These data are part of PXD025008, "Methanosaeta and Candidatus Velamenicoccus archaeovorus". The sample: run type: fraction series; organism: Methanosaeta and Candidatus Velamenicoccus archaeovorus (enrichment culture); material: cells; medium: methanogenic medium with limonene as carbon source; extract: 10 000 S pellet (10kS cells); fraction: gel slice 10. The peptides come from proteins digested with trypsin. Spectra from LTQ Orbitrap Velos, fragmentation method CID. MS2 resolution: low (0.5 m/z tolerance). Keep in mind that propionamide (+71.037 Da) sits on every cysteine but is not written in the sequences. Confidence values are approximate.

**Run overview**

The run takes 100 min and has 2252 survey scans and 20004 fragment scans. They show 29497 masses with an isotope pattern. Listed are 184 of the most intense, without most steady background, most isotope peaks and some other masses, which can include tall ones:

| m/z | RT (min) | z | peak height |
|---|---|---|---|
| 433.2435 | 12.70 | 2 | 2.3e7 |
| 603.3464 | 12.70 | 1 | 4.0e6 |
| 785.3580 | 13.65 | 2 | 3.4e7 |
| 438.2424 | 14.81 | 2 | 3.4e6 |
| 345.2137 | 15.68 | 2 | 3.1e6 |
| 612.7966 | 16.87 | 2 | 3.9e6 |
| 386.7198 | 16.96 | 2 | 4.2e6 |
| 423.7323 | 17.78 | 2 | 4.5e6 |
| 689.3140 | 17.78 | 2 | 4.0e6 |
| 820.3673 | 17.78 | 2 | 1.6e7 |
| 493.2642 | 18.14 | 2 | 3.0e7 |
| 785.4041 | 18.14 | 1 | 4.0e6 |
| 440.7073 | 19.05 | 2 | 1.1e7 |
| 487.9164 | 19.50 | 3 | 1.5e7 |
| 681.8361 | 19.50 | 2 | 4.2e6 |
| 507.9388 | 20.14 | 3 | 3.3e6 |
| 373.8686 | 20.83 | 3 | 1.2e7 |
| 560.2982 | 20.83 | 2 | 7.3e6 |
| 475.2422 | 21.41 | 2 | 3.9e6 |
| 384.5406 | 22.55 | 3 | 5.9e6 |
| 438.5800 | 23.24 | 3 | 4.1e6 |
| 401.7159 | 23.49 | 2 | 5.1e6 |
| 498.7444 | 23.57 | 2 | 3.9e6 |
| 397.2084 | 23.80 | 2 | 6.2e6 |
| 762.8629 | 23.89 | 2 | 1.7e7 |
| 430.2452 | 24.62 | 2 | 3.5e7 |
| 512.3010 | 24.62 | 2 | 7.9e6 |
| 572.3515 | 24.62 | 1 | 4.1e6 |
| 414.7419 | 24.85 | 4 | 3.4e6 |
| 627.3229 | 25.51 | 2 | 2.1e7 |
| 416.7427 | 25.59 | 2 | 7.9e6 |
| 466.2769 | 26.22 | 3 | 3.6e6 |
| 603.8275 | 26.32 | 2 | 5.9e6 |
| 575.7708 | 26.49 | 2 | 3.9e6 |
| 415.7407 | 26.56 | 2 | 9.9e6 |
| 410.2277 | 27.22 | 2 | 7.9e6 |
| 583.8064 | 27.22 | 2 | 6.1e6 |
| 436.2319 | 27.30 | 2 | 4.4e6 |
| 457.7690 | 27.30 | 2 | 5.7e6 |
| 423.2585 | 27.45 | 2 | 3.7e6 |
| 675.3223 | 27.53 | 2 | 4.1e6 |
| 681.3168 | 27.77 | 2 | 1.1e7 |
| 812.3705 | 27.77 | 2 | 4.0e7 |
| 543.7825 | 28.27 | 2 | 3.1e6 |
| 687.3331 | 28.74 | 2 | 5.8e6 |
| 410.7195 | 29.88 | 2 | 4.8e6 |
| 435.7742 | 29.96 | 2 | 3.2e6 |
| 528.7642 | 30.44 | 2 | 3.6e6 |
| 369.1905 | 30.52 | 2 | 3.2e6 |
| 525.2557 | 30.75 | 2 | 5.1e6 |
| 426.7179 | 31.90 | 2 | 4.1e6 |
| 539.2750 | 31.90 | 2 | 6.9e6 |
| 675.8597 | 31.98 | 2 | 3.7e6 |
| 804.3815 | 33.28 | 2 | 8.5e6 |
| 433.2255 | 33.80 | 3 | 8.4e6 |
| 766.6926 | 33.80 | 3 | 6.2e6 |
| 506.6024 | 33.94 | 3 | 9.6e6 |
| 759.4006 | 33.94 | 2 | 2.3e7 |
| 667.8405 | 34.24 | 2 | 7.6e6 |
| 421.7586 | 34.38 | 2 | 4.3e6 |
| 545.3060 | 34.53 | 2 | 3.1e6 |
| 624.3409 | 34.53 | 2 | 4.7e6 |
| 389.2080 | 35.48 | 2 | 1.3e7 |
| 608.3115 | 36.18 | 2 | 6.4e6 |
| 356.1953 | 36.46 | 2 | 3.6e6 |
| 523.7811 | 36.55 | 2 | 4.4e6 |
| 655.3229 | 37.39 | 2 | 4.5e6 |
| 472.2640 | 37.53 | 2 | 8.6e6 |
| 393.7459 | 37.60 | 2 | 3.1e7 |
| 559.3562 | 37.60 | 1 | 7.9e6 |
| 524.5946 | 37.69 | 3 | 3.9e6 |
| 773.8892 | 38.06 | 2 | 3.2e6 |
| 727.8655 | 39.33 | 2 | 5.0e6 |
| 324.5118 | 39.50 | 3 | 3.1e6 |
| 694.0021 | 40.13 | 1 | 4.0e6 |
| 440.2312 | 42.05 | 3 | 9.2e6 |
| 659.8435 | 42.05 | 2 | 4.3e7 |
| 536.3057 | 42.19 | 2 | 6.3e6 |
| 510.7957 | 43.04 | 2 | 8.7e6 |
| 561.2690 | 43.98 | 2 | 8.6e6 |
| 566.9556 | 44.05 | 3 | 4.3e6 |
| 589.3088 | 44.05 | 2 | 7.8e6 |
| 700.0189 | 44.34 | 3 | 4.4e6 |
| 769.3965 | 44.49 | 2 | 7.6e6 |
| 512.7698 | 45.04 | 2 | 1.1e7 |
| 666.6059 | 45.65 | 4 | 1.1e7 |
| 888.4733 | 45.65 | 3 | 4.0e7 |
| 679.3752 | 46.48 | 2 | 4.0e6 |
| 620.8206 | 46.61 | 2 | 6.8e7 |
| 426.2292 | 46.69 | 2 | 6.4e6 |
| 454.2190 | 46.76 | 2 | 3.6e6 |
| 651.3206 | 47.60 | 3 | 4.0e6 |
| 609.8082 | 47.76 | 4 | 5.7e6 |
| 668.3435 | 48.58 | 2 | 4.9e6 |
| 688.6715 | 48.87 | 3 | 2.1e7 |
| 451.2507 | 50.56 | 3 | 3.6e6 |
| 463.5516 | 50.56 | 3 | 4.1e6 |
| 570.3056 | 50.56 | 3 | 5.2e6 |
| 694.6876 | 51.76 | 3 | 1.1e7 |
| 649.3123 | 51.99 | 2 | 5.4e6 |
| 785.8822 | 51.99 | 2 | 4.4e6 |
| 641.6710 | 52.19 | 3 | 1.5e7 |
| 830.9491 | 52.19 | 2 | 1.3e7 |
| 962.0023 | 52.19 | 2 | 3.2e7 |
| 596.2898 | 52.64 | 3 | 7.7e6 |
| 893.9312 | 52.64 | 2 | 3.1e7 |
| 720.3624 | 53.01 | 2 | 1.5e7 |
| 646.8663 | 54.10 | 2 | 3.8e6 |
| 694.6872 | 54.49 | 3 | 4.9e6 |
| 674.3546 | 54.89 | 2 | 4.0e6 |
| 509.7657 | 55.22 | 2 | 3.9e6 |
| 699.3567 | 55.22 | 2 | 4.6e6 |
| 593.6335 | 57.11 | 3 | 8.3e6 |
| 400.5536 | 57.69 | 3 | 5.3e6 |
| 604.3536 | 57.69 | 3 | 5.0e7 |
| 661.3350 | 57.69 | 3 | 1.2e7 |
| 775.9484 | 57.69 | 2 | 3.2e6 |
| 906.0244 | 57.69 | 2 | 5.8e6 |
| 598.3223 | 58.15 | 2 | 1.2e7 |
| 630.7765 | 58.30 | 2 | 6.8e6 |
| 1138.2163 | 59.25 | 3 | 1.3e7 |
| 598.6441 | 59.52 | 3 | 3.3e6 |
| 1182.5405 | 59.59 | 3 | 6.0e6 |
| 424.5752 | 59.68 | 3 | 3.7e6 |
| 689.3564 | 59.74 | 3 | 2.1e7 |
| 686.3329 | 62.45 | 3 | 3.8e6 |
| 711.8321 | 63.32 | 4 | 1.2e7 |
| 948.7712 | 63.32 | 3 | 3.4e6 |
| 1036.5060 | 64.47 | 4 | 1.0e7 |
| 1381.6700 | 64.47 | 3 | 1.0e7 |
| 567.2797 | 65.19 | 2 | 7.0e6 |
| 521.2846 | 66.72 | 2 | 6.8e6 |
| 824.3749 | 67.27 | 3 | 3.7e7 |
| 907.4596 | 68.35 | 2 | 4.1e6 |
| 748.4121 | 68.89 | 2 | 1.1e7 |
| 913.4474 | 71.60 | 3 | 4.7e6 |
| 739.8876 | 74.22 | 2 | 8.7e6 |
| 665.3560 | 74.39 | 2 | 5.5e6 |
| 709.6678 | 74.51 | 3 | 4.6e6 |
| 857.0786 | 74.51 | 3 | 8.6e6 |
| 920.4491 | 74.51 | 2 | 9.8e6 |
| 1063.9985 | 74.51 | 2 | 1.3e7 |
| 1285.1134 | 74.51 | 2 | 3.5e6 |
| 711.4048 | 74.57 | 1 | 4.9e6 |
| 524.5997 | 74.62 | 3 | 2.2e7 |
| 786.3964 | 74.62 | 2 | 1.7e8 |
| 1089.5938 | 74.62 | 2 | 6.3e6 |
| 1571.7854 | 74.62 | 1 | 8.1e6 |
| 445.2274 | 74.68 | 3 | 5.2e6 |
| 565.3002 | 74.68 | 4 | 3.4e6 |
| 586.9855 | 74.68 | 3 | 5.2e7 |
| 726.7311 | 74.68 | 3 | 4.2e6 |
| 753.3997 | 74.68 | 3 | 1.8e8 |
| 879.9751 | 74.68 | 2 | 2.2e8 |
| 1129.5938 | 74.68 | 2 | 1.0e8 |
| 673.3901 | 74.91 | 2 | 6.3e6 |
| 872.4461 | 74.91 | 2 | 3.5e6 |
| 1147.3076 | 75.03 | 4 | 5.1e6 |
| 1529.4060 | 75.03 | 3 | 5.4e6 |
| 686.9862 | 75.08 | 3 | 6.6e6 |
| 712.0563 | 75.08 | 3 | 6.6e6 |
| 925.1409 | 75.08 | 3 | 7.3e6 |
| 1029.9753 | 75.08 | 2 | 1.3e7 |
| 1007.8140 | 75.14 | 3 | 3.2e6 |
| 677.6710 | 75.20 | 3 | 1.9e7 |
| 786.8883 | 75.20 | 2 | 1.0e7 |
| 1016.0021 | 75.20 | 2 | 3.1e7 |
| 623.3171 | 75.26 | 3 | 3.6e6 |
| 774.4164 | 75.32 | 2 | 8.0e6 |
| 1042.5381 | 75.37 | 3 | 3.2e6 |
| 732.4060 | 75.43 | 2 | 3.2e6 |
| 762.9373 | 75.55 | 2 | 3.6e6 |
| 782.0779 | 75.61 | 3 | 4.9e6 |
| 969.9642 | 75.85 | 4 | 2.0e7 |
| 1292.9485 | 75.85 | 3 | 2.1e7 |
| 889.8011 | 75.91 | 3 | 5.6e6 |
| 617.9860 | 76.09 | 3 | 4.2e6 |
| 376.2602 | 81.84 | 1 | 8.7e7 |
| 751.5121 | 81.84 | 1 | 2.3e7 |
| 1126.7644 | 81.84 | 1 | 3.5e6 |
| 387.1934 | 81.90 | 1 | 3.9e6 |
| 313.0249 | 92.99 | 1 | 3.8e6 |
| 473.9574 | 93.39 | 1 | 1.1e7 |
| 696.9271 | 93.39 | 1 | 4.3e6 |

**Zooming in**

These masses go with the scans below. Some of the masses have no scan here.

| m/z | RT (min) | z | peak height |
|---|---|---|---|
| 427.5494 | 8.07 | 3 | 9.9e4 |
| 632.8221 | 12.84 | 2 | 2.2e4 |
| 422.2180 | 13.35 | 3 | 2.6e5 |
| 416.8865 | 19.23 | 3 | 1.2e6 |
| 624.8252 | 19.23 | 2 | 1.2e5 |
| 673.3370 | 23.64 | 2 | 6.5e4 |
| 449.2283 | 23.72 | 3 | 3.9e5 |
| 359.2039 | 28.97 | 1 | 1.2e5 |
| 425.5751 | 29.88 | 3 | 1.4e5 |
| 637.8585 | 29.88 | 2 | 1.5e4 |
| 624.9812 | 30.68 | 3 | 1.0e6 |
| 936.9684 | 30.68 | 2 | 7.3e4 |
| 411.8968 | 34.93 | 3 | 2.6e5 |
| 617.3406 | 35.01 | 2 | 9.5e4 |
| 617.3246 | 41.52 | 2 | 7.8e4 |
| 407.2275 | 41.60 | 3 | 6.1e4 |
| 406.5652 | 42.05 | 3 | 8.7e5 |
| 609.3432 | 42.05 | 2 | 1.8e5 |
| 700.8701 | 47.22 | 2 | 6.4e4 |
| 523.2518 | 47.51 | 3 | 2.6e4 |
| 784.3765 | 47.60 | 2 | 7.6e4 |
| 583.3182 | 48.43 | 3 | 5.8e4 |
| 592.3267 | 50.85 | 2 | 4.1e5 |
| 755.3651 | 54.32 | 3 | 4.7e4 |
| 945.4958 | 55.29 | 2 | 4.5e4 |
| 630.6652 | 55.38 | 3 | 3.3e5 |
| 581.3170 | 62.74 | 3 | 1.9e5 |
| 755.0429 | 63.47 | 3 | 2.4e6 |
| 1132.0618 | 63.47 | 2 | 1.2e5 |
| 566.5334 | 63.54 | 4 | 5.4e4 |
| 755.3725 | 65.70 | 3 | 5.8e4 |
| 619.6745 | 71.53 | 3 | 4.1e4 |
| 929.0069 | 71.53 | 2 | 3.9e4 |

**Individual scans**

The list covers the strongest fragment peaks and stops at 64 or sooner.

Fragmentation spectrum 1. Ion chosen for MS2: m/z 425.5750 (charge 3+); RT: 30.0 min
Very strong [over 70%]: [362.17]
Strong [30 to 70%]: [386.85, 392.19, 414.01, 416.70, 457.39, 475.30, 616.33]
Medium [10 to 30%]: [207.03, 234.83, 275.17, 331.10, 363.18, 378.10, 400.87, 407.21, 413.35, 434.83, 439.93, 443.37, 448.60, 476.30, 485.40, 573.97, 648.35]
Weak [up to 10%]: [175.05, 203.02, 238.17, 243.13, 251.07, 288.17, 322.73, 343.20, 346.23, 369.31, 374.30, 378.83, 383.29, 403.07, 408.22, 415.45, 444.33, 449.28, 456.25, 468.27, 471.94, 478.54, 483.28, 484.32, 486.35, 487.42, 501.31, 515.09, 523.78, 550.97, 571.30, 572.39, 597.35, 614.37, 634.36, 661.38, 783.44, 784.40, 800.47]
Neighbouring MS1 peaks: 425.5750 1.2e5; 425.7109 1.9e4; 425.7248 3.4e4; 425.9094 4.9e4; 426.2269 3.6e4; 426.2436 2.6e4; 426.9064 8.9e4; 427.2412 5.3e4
Peptide candidates:
1. KKIDEWISAGK (prob. 99%)
Ion assignments: y3+ 275.17; y4+ 362.17; y5+ 475.30; y5++ 238.17; y6+ 661.38; y6++ 331.10; y10++ 573.97; b4+ 485.40; b5+ 614.37; b6+ 800.47; b6++ 400.87; b7++ 457.39; b4-NH3+ 468.27; y4+ iso1 363.18; y5+ iso1 476.30

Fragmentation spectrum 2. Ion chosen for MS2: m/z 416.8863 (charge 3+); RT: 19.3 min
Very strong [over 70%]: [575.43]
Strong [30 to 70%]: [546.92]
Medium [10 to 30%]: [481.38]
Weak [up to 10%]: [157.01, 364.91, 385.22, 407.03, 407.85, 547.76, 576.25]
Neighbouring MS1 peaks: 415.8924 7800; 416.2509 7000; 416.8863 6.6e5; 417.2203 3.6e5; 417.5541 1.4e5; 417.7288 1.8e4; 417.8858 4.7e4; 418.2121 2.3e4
Peptide candidates:
1. VGMMQAEVQKK (prob. 90%)
Ion assignments: y8++ 481.38; y9++ 546.92; y10++ 575.43

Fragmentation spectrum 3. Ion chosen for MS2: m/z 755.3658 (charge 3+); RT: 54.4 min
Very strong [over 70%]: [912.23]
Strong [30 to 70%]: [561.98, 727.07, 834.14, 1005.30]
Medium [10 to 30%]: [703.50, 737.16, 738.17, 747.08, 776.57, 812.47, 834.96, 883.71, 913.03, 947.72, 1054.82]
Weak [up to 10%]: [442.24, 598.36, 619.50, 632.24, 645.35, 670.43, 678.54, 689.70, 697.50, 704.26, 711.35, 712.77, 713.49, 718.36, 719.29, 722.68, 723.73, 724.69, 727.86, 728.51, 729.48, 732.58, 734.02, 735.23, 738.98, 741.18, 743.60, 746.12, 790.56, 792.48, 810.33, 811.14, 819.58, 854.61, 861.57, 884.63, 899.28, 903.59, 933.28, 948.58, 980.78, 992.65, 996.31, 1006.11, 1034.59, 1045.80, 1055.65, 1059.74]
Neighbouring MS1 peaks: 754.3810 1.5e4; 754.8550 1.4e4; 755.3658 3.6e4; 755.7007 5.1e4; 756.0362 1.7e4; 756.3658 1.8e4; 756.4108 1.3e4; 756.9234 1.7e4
Peptide candidates:
1. GVVDAGVDVPHSPEIFPDEER (prob. 99%)
Ion assignments: y5+ 645.35; y6+ 792.48; y8+ 1034.59; y12++ 727.07; y13++ 776.57; y14++ 834.14; y15++ 883.71; y16++ 912.23; y17++ 947.72; y18++ 1005.30; y19++ 1054.82; y19+++ 703.50; b5+ 442.24; b7+ 598.36; b8+ 713.49; b9+ 812.47; b15++ 737.16

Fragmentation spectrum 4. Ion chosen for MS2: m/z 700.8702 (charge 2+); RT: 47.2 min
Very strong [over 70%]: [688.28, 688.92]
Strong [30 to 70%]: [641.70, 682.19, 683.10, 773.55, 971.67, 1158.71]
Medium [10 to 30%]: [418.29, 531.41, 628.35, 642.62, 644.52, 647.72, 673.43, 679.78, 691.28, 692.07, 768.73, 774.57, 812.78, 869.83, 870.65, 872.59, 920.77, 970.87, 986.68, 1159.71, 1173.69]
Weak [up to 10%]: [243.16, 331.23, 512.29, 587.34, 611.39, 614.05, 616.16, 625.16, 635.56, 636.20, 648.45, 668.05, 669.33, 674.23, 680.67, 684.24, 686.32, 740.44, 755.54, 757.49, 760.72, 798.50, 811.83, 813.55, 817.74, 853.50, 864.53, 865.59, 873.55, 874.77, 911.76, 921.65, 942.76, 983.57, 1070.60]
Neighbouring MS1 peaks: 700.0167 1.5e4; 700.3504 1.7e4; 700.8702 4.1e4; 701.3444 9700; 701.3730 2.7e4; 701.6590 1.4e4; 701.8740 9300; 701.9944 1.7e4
Peptide candidates:
1. IEGDNVEILSGVR (prob. 99%)
Ion assignments: y3+ 331.23; y4+ 418.29; y5+ 531.41; y6+ 644.52; y7+ 773.55; y8+ 872.59; y9+ 986.68; y11+ 1158.71; b2+ 243.16; b6+ 628.35; b7+ 757.49; b8+ 870.65; b9+ 983.57; b10+ 1070.60; y7-H2O+ 755.54; y12-H2O++ 635.56; b5-NH3+ 512.29; b6-NH3+ 611.39; b7-NH3+ 740.44; b8-NH3+ 853.50; parent-H2O++ 692.07; y7+ iso1 774.57; y8+ iso1 873.55; y11+ iso1 1159.71

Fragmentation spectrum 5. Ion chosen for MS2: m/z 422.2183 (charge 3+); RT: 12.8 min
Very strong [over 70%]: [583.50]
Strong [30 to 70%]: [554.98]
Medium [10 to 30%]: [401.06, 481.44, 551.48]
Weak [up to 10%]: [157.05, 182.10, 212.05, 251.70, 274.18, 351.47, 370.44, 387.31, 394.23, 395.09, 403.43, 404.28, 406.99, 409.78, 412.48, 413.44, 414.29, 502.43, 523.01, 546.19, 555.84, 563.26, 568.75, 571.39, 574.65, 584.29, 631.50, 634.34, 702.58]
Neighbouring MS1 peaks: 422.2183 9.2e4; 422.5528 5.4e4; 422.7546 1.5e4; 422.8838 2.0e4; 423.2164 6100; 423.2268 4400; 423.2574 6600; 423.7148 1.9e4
Compared with scan 2, this peptide measures about 16.00 Da heavier. Recurring here: that scan's y8++. Moved by the same mass, divided by the ion's charge: scan 2's y9++ to 554.98, y10++ to 583.50.
Peptide candidates:
1. VGM(ox)MQAEVQKK (prob. 85%)
2. VGMM(ox)QAEVQKK (prob. 15%)
Ion assignments under the best match: y3+ 403.43; y4+ 502.43; y8++ 481.44; y9++ 554.98; y10++ 583.50; y7-H2O++ 406.99

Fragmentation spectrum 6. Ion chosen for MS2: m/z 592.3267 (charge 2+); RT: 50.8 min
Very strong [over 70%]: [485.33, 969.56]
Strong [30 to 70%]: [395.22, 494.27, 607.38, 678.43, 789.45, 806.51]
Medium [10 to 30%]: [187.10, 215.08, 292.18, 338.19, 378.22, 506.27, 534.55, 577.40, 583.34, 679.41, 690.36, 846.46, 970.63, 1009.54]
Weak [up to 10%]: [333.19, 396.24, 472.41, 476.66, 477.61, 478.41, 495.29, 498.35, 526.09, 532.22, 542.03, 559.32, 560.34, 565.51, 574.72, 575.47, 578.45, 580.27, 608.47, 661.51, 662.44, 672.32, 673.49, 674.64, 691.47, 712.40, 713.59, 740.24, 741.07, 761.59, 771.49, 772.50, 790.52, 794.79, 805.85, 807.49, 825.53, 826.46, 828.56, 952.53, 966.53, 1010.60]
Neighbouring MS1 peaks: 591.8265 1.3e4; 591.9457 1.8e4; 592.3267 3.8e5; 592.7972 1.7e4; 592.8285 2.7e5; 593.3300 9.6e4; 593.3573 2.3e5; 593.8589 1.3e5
Peptide candidates:
1. TLYQAIVGYR (prob. 99%)
Ion assignments: y2+ 338.19; y3+ 395.22; y4+ 494.27; y5+ 607.38; y6+ 678.43; y7+ 806.51; y8+ 969.56; y8++ 485.33; b2+ 215.08; b3+ 378.22; b4+ 506.27; b5+ 577.40; b6+ 690.36; b7+ 789.45; b8+ 846.46; b9+ 1009.54; y8-NH3+ 952.53; b5-H2O+ 559.32; b6-H2O+ 672.32; b7-H2O+ 771.49; b8-H2O+ 828.56; a2+ 187.10; parent-H2O++ 583.34; y3+ iso1 396.24; y4+ iso1 495.29; b5+ iso1 578.45; y5+ iso1 608.47; y6+ iso1 679.41; b6+ iso1 691.47; b7+ iso1 790.52; y7+ iso1 807.49; y8+ iso1 970.63; b9+ iso1 1010.60

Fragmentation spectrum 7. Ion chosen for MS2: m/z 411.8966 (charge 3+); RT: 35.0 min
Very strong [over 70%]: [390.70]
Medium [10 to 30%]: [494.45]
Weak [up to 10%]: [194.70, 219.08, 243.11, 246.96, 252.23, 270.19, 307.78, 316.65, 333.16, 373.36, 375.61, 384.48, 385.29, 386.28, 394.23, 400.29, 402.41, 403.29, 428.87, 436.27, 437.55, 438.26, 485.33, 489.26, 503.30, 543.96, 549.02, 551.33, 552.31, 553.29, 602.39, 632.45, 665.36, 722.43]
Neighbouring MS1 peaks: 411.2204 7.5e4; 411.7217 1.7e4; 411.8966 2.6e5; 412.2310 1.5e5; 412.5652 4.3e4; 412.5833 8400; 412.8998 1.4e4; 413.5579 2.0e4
Peptide candidates:
1. M(ox)VLEIEDIKK (prob. 99%)
Ion assignments: y4+ 503.30; y6++ 373.36; y8++ 494.45; y9++ 543.96; b4+ 489.26; y7-H2O++ 428.87; a2+ 219.08

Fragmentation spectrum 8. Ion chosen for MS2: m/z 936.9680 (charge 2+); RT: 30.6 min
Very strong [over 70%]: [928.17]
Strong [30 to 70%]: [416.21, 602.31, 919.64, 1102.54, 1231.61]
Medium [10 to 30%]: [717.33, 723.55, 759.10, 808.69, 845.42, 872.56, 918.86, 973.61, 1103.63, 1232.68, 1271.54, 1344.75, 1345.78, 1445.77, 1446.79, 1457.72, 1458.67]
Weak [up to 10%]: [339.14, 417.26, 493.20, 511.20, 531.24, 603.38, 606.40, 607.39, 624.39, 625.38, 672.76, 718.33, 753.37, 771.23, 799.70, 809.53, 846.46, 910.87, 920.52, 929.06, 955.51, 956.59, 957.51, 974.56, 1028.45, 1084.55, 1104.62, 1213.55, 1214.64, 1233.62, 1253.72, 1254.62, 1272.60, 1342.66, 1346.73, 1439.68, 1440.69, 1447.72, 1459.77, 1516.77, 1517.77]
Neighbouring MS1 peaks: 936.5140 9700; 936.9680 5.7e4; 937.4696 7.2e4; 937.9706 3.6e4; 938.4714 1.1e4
Peptide candidates:
1. EQVATLEEQKDADLQR (prob. 99%)
Ion assignments: y3+ 416.21; y4+ 531.24; y5+ 602.31; y6+ 717.33; y7+ 845.42; y8+ 973.61; y9+ 1102.54; y10+ 1231.61; y11+ 1344.75; y11++ 672.76; y12+ 1445.77; y12++ 723.55; y13+ 1516.77; y13++ 759.10; y14++ 808.69; y15++ 872.56; b9+ 1028.45; b11+ 1271.54; b12+ 1342.66; b13+ 1457.72; y8-H2O+ 955.51; y8-NH3+ 956.59; y9-H2O+ 1084.55; y10-H2O+ 1213.55; b3-H2O+ 339.14; b5-H2O+ 511.20; b6-H2O+ 624.39; b7-H2O+ 753.37; b11-H2O+ 1253.72; b13-H2O+ 1439.68; b13-NH3+ 1440.69; parent-H2O++ 928.17; y3+ iso1 417.26; y5+ iso1 603.38; y6+ iso1 718.33; y7+ iso1 846.46; y8-NH3+ iso1 957.51; y8+ iso1 974.56; y9+ iso1 1103.63; y10+ iso1 1232.68; b11+ iso1 1272.60; y11+ iso1 1345.78; y12+ iso1 1446.79; b13+ iso1 1458.67; y13+ iso1 1517.77

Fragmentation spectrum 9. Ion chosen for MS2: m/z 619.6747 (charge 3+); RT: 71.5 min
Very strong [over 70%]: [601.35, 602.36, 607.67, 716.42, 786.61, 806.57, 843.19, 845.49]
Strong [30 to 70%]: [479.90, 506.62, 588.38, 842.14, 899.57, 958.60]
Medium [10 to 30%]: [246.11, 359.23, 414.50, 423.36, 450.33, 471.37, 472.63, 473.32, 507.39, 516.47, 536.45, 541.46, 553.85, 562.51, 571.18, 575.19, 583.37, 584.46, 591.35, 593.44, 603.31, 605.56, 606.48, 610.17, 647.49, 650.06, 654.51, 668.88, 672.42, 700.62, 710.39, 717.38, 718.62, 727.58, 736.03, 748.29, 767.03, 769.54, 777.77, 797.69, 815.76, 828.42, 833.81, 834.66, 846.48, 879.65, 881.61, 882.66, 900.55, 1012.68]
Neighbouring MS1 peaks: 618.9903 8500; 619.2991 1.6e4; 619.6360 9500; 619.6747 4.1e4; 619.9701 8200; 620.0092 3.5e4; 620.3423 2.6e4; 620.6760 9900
Peptide candidates:
1. TALTATLNILEQDNLAR (prob. 99%)
Ion assignments: y2+ 246.11; y3+ 359.23; y4+ 473.32; y5+ 588.38; y6+ 716.42; y7+ 845.49; y7++ 423.36; y8+ 958.60; y8++ 479.90; y9++ 536.45; y10++ 593.44; y11++ 650.06; y12++ 700.62; y13++ 736.03; y14++ 786.61; y15++ 843.19; b7+ 672.42; b9+ 899.57; b9++ 450.33; b10+ 1012.68; b10++ 506.62; b15++ 806.57; b16++ 842.14; y7-NH3+ 828.42; b9-H2O+ 881.61; b11-H2O++ 562.51; y6+ iso1 717.38; y7+ iso1 846.48; b9-H2O+ iso1 882.66; b9+ iso1 900.55

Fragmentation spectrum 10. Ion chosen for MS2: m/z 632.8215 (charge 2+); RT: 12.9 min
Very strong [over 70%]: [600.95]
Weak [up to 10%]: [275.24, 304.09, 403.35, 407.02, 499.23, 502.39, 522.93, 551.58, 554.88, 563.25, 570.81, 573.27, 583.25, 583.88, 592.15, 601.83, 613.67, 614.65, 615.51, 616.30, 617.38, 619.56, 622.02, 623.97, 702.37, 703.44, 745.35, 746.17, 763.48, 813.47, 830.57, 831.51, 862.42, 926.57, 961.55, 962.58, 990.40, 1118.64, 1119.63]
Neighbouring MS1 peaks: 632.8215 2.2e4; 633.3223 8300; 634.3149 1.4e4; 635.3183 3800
The same neutral mass as scan 5, in a different charge state and at about the same time. Recurring here: that scan's y4+, y9++ and y10++.
Peptide candidates:
1. VGM(ox)MQAEVQKK (prob. 98%)
Ion assignments: y4+ 502.39; y6+ 702.37; y7+ 830.57; y8+ 961.55; y9++ 554.88; y10++ 583.25; b9+ 990.40; b10+ 1118.64; parent-H2O++ 623.97; y6+ iso1 703.44; y7+ iso1 831.51; y8+ iso1 962.58; b10+ iso1 1119.63

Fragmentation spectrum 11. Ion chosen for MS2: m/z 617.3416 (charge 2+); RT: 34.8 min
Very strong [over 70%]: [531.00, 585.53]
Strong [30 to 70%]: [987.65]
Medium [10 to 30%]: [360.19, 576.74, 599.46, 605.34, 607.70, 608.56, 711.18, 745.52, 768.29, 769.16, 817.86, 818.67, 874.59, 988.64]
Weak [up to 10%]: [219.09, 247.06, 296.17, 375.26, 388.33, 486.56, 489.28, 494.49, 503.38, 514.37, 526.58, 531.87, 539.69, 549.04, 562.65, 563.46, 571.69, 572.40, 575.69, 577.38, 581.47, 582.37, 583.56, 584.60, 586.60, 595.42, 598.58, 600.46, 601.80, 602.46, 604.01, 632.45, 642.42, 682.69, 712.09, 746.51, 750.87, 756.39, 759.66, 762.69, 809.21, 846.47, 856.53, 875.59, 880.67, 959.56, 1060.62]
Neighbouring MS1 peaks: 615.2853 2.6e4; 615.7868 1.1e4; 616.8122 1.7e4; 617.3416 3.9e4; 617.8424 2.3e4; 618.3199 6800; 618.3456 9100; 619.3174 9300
Peptide candidates:
1. M(ox)VLEIEDIKK (prob. 99%)
Ion assignments: y3+ 388.33; y4+ 503.38; y5+ 632.45; y6+ 745.52; y7+ 874.59; y8+ 987.65; b3+ 360.19; b4+ 489.28; b5+ 602.46; b7+ 846.47; b8+ 959.56; y7-H2O+ 856.53; a2+ 219.09; parent-H2O++ 608.56; y6+ iso1 746.51; y7+ iso1 875.59; y8+ iso1 988.64

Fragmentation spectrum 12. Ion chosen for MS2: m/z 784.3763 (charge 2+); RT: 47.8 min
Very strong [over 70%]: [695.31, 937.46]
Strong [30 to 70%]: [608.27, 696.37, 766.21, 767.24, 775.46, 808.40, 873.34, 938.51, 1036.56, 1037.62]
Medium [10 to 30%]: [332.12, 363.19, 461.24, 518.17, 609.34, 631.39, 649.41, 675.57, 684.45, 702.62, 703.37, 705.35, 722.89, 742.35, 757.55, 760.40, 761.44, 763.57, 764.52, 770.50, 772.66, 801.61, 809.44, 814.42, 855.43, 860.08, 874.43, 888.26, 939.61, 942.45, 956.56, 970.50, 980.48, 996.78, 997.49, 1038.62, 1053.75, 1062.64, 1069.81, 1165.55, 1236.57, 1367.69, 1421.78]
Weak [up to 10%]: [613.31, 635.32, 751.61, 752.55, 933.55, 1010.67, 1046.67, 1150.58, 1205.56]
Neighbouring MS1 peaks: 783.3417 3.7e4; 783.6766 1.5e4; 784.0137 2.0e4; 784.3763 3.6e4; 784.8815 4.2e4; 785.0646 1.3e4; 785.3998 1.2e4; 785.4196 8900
Peptide candidates:
1. ISSDEVELSFEGQK (prob. 99%)
Ion assignments: y3+ 332.12; y4+ 461.24; y5+ 608.27; y6+ 695.31; y7+ 808.40; y8+ 937.46; y9+ 1036.56; y10+ 1165.55; y12+ 1367.69; y12++ 684.45; b6+ 631.39; b7+ 760.40; b8+ 873.34; b11+ 1236.57; b13+ 1421.78; b6-H2O+ 613.31; b7-H2O+ 742.35; b8-H2O+ 855.43; b9-H2O+ 942.45; parent-H2O++ 775.46; y5+ iso1 609.34; y6+ iso1 696.37; b7+ iso1 761.44; y7+ iso1 809.44; b8+ iso1 874.43; y8+ iso1 938.51

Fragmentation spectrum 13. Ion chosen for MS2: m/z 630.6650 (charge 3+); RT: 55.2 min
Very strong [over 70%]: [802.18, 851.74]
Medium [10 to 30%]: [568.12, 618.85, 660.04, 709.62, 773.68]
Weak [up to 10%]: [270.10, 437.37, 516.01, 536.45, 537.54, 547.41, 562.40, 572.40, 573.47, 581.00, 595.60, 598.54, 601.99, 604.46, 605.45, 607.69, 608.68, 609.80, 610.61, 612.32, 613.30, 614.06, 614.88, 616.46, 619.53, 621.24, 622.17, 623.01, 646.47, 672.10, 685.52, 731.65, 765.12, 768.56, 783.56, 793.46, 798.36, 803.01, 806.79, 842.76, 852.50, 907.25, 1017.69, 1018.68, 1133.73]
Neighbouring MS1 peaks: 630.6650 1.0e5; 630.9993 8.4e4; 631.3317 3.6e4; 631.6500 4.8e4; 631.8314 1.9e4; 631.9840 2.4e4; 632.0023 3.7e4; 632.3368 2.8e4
Peptide candidates:
1. STVGQVSLDELLSEREK (prob. 90%)
Ion assignments: y11++ 660.04; y12++ 709.62; y13++ 773.68; y14++ 802.18; y15++ 851.74; y15+++ 568.12; y16+++ 601.99; b12++ 622.17; b3-H2O+ 270.10

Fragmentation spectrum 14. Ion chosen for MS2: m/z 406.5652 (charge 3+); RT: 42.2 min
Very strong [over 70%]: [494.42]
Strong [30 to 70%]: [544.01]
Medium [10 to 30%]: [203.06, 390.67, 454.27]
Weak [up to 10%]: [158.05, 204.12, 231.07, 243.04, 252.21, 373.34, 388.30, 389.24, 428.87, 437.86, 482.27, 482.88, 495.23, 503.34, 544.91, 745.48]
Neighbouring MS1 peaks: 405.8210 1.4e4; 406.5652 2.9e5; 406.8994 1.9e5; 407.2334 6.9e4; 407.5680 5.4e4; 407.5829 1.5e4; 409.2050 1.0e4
Relative to scan 7, this peptide measures about 15.99 Da lighter. Shared peaks include scan 7's y4+, y6++, y8++ and y9++.
Peptide candidates:
1. MVLEIEDIKK (prob. 99%)
Ion assignments: y3+ 388.30; y4+ 503.34; y6+ 745.48; y6++ 373.34; y7++ 437.86; y8++ 494.42; y9++ 544.01; b2+ 231.07; y7-H2O++ 428.87; a2+ 203.06

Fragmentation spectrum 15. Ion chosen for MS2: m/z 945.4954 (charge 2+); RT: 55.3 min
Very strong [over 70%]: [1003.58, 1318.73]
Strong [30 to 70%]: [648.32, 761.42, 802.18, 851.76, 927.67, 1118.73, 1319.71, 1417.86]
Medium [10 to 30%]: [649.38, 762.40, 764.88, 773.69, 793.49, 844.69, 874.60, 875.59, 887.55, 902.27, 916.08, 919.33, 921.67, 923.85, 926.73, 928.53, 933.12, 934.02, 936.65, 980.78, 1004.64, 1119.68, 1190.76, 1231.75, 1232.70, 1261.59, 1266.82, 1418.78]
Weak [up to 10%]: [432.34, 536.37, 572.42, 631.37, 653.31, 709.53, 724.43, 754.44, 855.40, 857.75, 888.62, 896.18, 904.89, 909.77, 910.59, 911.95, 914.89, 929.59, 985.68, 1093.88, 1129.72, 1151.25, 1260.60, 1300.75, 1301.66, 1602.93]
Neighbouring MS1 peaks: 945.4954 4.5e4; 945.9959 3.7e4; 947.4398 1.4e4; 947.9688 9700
Same neutral mass as scan 13, in a different charge state and at about the same time. Shared peaks include that scan's y12++, y13++, y14++ and y15++.
Peptide candidates:
1. STVGQVSLDELLSEREK (prob. 99%)
Ion assignments: y3+ 432.34; y5+ 648.32; y6+ 761.42; y7+ 874.60; y8+ 1003.58; y9+ 1118.73; y10+ 1231.75; y11+ 1318.73; y12+ 1417.86; y12++ 709.53; y13++ 773.69; y14+ 1602.93; y14++ 802.18; y15++ 851.76; y16++ 902.27; b6+ 572.42; b9+ 887.55; b11+ 1129.72; y11-H2O+ 1300.75; b8-H2O+ 754.44; y5-NH3+ or a7+ 631.37; parent-H2O++ 936.65; y5+ iso1 649.38; y6+ iso1 762.40; y7+ iso1 875.59; b9+ iso1 888.62; y8+ iso1 1004.64; y9+ iso1 1119.68; y10+ iso1 1232.70; y11+ iso1 1319.71; y12+ iso1 1418.78

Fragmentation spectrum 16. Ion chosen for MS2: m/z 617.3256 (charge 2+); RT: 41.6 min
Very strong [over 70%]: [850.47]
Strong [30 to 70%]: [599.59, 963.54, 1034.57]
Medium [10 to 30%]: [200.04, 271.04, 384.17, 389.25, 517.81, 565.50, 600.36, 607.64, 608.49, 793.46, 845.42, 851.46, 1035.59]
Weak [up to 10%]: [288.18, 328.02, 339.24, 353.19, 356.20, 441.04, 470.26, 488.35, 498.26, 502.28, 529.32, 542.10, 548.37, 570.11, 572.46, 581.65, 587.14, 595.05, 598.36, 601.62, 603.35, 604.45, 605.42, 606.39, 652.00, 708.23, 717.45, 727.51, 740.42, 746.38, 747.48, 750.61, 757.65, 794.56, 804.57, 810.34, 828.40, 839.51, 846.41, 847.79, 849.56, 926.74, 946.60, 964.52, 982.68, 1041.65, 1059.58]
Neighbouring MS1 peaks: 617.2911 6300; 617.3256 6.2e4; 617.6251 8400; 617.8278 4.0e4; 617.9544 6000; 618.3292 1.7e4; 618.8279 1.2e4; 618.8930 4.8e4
Peptide candidates:
1. AQAIGCMVTLR (prob. 99%)
Ion assignments: y2+ 288.18; y3+ 389.25; y4+ 488.35; y6+ 793.46; y7+ 850.47; y8+ 963.54; y9+ 1034.57; y9++ 517.81; b2+ 200.04; b3+ 271.04; b4+ 384.17; b7+ 746.38; b8+ 845.42; b10+ 1059.58; y4-H2O+ 470.26; b6-NH3+ 598.36; b8-NH3+ 828.40; a4+ 356.20; parent-H2O++ 608.49; b7+ iso1 747.48; y6+ iso1 794.56; b8+ iso1 846.41; y7+ iso1 851.46; y8+ iso1 964.52; y9+ iso1 1035.59

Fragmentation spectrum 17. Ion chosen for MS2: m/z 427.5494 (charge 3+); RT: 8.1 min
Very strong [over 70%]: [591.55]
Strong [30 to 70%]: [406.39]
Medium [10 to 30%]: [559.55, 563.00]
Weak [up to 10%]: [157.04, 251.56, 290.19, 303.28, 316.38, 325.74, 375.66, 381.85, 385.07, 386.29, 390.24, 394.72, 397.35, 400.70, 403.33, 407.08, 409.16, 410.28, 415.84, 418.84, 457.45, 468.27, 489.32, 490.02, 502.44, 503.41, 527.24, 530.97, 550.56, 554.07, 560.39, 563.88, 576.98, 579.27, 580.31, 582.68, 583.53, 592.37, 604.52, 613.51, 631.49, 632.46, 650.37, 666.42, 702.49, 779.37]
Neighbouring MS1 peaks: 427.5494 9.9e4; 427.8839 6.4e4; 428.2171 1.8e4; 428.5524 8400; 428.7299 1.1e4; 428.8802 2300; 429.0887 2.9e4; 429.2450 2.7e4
Relative to scan 5, this peptide measures about 15.99 Da heavier. Recurring here: scan 5's y3+ and y4+. Moved by the same mass, divided by the ion's charge: that scan's y8++ to 489.32, y9++ to 563.00, y10++ to 591.55.
Peptide candidates:
1. VGM(ox)M(ox)QAEVQKK (prob. 99%)
Ion assignments: y3+ 403.33; y4+ 502.44; y5+ 631.49; y7++ 415.84; y8++ 489.32; y9++ 563.00; y10++ 591.55; b5+ 579.27; b5++ 290.19; b6++ 325.74; b10-NH3++ 559.55; y4+ iso1 503.41; b5+ iso1 580.31; y5+ iso1 632.46

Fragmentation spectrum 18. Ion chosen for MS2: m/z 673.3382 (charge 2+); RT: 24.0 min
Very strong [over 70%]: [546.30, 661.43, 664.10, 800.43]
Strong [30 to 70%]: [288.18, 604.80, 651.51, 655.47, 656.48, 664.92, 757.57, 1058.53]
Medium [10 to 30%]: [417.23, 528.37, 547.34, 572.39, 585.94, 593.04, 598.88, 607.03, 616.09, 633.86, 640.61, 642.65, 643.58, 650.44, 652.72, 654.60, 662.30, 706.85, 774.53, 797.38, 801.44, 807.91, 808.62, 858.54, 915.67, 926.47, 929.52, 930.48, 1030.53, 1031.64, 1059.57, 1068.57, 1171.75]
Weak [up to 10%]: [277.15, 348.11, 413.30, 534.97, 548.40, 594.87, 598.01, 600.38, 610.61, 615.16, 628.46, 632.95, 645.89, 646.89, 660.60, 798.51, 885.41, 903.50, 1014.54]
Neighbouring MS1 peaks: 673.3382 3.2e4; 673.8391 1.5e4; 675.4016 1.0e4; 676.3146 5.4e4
Peptide candidates:
1. TGRQEIDEELR (prob. 99%)
Ion assignments: y2+ 288.18; y3+ 417.23; y4+ 546.30; y5+ 661.43; y6+ 774.53; y7+ 903.50; y8+ 1031.64; b5+ 572.39; b7+ 800.43; b8+ 929.52; b9+ 1058.53; b10+ 1171.75; y4-H2O+ 528.37; y8-NH3+ 1014.54; parent-H2O++ 664.10; y4+ iso1 547.34; y5+ iso1 662.30; b7+ iso1 801.44; b8+ iso1 930.48; b9+ iso1 1059.57

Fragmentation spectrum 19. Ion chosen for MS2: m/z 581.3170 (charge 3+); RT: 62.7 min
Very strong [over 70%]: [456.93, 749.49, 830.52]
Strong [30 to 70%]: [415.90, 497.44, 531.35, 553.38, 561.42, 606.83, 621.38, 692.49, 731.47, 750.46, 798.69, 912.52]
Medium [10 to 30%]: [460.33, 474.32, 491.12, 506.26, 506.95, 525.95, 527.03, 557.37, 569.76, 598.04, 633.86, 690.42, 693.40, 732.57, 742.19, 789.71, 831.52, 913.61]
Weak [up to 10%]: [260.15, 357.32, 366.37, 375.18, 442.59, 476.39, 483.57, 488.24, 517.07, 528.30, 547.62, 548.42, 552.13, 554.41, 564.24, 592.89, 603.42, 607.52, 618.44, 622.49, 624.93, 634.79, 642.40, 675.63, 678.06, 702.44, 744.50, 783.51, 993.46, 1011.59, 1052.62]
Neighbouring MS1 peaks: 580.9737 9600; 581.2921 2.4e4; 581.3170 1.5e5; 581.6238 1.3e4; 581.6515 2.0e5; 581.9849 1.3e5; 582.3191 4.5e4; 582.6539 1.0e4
Peptide candidates:
1. KSTAETIVYGAFDVIK (prob. 99%)
Ion assignments: y2+ 260.15; y4+ 474.32; y5+ 621.38; y6+ 692.49; y7+ 749.49; y8+ 912.52; y8++ 456.93; y9+ 1011.59; y9++ 506.26; y12++ 678.06; b6+ 618.44; b7+ 731.47; b7++ 366.37; b8+ 830.52; b8++ 415.90; b9+ 993.46; b9++ 497.44; b10++ 525.95; b11++ 561.42; b14++ 742.19; b15++ 798.69; y5-H2O+ 603.42; b10-H2O++ 517.07; b15-H2O++ 789.71; y5+ iso1 622.49; y6+ iso1 693.40; b7+ iso1 732.57; y7+ iso1 750.46; b8+ iso1 831.52; y8+ iso1 913.61

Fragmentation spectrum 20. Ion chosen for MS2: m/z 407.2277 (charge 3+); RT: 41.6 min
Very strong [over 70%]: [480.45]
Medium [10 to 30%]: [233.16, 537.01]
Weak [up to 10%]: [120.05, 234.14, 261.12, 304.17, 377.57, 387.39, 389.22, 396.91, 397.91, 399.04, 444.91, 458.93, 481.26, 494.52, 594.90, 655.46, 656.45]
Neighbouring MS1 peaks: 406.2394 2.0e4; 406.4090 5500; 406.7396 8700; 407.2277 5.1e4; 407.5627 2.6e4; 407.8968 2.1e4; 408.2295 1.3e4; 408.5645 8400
Peptide candidates:
1. FLADIVKEER (prob. 99%)
Ion assignments: y6++ 387.39; y7++ 444.91; y8++ 480.45; y9++ 537.01; b2+ 261.12; b8++ 458.93; a2+ 233.16

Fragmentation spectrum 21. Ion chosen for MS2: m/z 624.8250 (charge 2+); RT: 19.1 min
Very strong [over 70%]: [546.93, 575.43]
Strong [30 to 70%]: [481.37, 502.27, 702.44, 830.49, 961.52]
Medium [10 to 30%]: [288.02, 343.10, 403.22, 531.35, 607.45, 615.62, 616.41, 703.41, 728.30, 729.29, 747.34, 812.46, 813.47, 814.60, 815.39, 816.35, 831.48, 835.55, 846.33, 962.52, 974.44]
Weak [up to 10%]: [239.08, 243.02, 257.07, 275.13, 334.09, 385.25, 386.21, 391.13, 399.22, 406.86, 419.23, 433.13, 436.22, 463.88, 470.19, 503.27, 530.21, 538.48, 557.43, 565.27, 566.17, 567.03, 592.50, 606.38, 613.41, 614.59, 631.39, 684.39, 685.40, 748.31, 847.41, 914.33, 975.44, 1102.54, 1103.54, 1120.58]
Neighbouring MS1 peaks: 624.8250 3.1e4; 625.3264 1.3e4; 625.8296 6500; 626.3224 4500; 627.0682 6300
Same neutral mass as scan 2, in a different charge state and at about the same time. Recurring here: scan 2's y8++, y9++ and y10++.
Peptide candidates:
1. VGMMQAEVQKK (prob. 99%)
Ion assignments: y2+ 275.13; y3+ 403.22; y4+ 502.27; y5+ 631.39; y6+ 702.44; y7+ 830.49; y8+ 961.52; y8++ 481.37; y9++ 546.93; y10++ 575.43; b3+ 288.02; b4+ 419.23; b7+ 747.34; b8+ 846.33; b9+ 974.44; b10+ 1102.54; y3-H2O+ 385.25; y3-NH3+ 386.21; y5-H2O+ 613.41; y6-H2O+ 684.39; y7-H2O+ 812.46; y7-NH3+ 813.47; b5-NH3+ 530.21; a4+ 391.13; parent-H2O++ 615.62; y4+ iso1 503.27; y6+ iso1 703.41; b7+ iso1 748.31; y7-NH3+ iso1 814.60; y7+ iso1 831.48; b8+ iso1 847.41; y8+ iso1 962.52; b9+ iso1 975.44; b10+ iso1 1103.54

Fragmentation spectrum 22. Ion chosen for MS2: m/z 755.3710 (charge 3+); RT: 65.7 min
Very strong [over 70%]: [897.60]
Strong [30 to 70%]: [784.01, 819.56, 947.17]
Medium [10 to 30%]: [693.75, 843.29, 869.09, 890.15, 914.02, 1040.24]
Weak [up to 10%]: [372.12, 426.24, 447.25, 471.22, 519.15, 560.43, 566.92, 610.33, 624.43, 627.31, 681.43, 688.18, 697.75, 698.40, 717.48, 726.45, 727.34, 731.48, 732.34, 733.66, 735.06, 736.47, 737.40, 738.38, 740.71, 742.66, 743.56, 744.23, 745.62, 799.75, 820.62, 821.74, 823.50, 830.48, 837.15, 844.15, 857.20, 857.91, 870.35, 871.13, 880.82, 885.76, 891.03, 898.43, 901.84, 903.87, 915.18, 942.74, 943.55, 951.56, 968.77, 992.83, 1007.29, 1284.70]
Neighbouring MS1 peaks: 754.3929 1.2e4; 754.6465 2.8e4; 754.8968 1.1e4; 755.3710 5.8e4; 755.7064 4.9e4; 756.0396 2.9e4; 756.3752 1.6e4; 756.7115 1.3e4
Peptide candidates:
1. ANWVGVAGDFN(deam)SWKPDSLTAK (prob. 90%)
Ion assignments: y7+ 731.48; y14++ 784.01; y15++ 819.56; y16++ 869.09; y17++ 897.60; y18++ 947.17; y19++ 1040.24; y19+++ 693.75; b3+ 372.12; b4+ 471.22; b6+ 627.31; b7+ 698.40; b9+ 870.35; b8-H2O+ 737.40

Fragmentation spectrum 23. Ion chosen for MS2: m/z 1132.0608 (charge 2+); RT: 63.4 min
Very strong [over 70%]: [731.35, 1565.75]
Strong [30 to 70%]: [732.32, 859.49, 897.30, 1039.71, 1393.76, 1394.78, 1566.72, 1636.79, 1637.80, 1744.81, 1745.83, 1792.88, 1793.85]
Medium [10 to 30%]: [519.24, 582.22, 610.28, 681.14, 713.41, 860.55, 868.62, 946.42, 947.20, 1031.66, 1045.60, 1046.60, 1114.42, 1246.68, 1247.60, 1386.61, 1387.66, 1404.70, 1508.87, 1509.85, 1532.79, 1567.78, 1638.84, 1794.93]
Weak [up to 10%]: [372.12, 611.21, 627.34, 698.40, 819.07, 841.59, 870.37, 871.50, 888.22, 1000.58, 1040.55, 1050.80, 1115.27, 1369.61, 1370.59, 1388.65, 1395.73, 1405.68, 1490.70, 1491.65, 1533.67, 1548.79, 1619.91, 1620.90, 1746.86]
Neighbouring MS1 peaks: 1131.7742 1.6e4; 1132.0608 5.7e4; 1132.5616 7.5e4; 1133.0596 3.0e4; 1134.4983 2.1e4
Against scan 22, the neutral mass is about 0.98 Da lighter. The peaks in common include scan 22's b3+, b6+, b7+, b9+, y7+, y15++, y16++ and y17++.
Peptide candidates:
1. ANWVGVAGDFNSWKPDSLTAK (prob. 99%)
Ion assignments: y5+ 519.24; y7+ 731.35; y8+ 859.49; y9+ 1045.60; y11+ 1246.68; y12+ 1393.76; y13+ 1508.87; y14+ 1565.75; y15+ 1636.79; y15++ 819.07; y16++ 868.62; y17+ 1792.88; y17++ 897.30; y18++ 946.42; y19++ 1039.71; b3+ 372.12; b6+ 627.34; b7+ 698.40; b9+ 870.37; b13+ 1404.70; b14+ 1532.79; b16+ 1744.81; y7-H2O+ 713.41; y8-H2O+ 841.59; y13-H2O+ 1490.70; y14-NH3+ 1548.79; y17-H2O++ 888.22; b6-NH3+ 610.28; b10-NH3+ 1000.58; b11-NH3+ 1114.42; b13-H2O+ 1386.61; b13-NH3+ 1387.66; b6-NH3+ iso1 611.21; y7+ iso1 732.32; y8+ iso1 860.55; b11-NH3+ iso1 1115.27; y11+ iso1 1247.60; b13-NH3+ iso1 1388.65; y12+ iso1 1394.78; b13+ iso1 1405.68; y13+ iso1 1509.85; b14+ iso1 1533.67; y14+ iso1 1566.72; y15+ iso1 1637.80; b16+ iso1 1745.83; y17+ iso1 1793.85

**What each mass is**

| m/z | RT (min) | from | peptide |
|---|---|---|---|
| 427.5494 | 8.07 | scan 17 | VGM(ox)M(ox)QAEVQKK |
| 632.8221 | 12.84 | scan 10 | VGM(ox)MQAEVQKK |
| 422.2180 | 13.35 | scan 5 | VGM(ox)MQAEVQKK (site uncertain) |
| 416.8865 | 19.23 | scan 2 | VGMMQAEVQKK |
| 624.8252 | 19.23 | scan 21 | VGMMQAEVQKK |
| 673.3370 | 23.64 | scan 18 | TGRQEIDEELR |
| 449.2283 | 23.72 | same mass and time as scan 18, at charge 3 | TGRQEIDEELR |
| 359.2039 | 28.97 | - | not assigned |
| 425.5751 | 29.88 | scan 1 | KKIDEWISAGK |
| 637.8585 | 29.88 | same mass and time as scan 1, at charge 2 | KKIDEWISAGK |
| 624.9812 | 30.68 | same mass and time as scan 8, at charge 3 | EQVATLEEQKDADLQR |
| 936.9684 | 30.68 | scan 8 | EQVATLEEQKDADLQR |
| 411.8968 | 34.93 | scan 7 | M(ox)VLEIEDIKK |
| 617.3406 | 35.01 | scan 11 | M(ox)VLEIEDIKK |
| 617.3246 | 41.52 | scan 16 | AQAIGCMVTLR |
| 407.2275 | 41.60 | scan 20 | FLADIVKEER |
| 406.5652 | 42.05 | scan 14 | MVLEIEDIKK |
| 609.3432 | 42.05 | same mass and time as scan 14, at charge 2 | MVLEIEDIKK |
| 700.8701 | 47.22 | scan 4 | IEGDNVEILSGVR |
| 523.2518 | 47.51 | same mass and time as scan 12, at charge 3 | ISSDEVELSFEGQK |
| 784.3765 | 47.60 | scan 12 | ISSDEVELSFEGQK |
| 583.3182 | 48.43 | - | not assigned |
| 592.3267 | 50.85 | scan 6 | TLYQAIVGYR |
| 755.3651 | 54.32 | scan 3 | GVVDAGVDVPHSPEIFPDEER |
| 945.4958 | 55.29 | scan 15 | STVGQVSLDELLSEREK |
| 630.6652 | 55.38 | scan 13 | STVGQVSLDELLSEREK |
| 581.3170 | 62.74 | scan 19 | KSTAETIVYGAFDVIK |
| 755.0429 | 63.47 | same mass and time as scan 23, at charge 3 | ANWVGVAGDFNSWKPDSLTAK |
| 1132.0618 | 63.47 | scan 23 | ANWVGVAGDFNSWKPDSLTAK |
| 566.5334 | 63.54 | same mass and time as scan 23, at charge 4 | ANWVGVAGDFNSWKPDSLTAK |
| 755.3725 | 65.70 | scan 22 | ANWVGVAGDFN(deam)SWKPDSLTAK |
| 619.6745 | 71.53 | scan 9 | TALTATLNILEQDNLAR |
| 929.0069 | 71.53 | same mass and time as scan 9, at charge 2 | TALTATLNILEQDNLAR |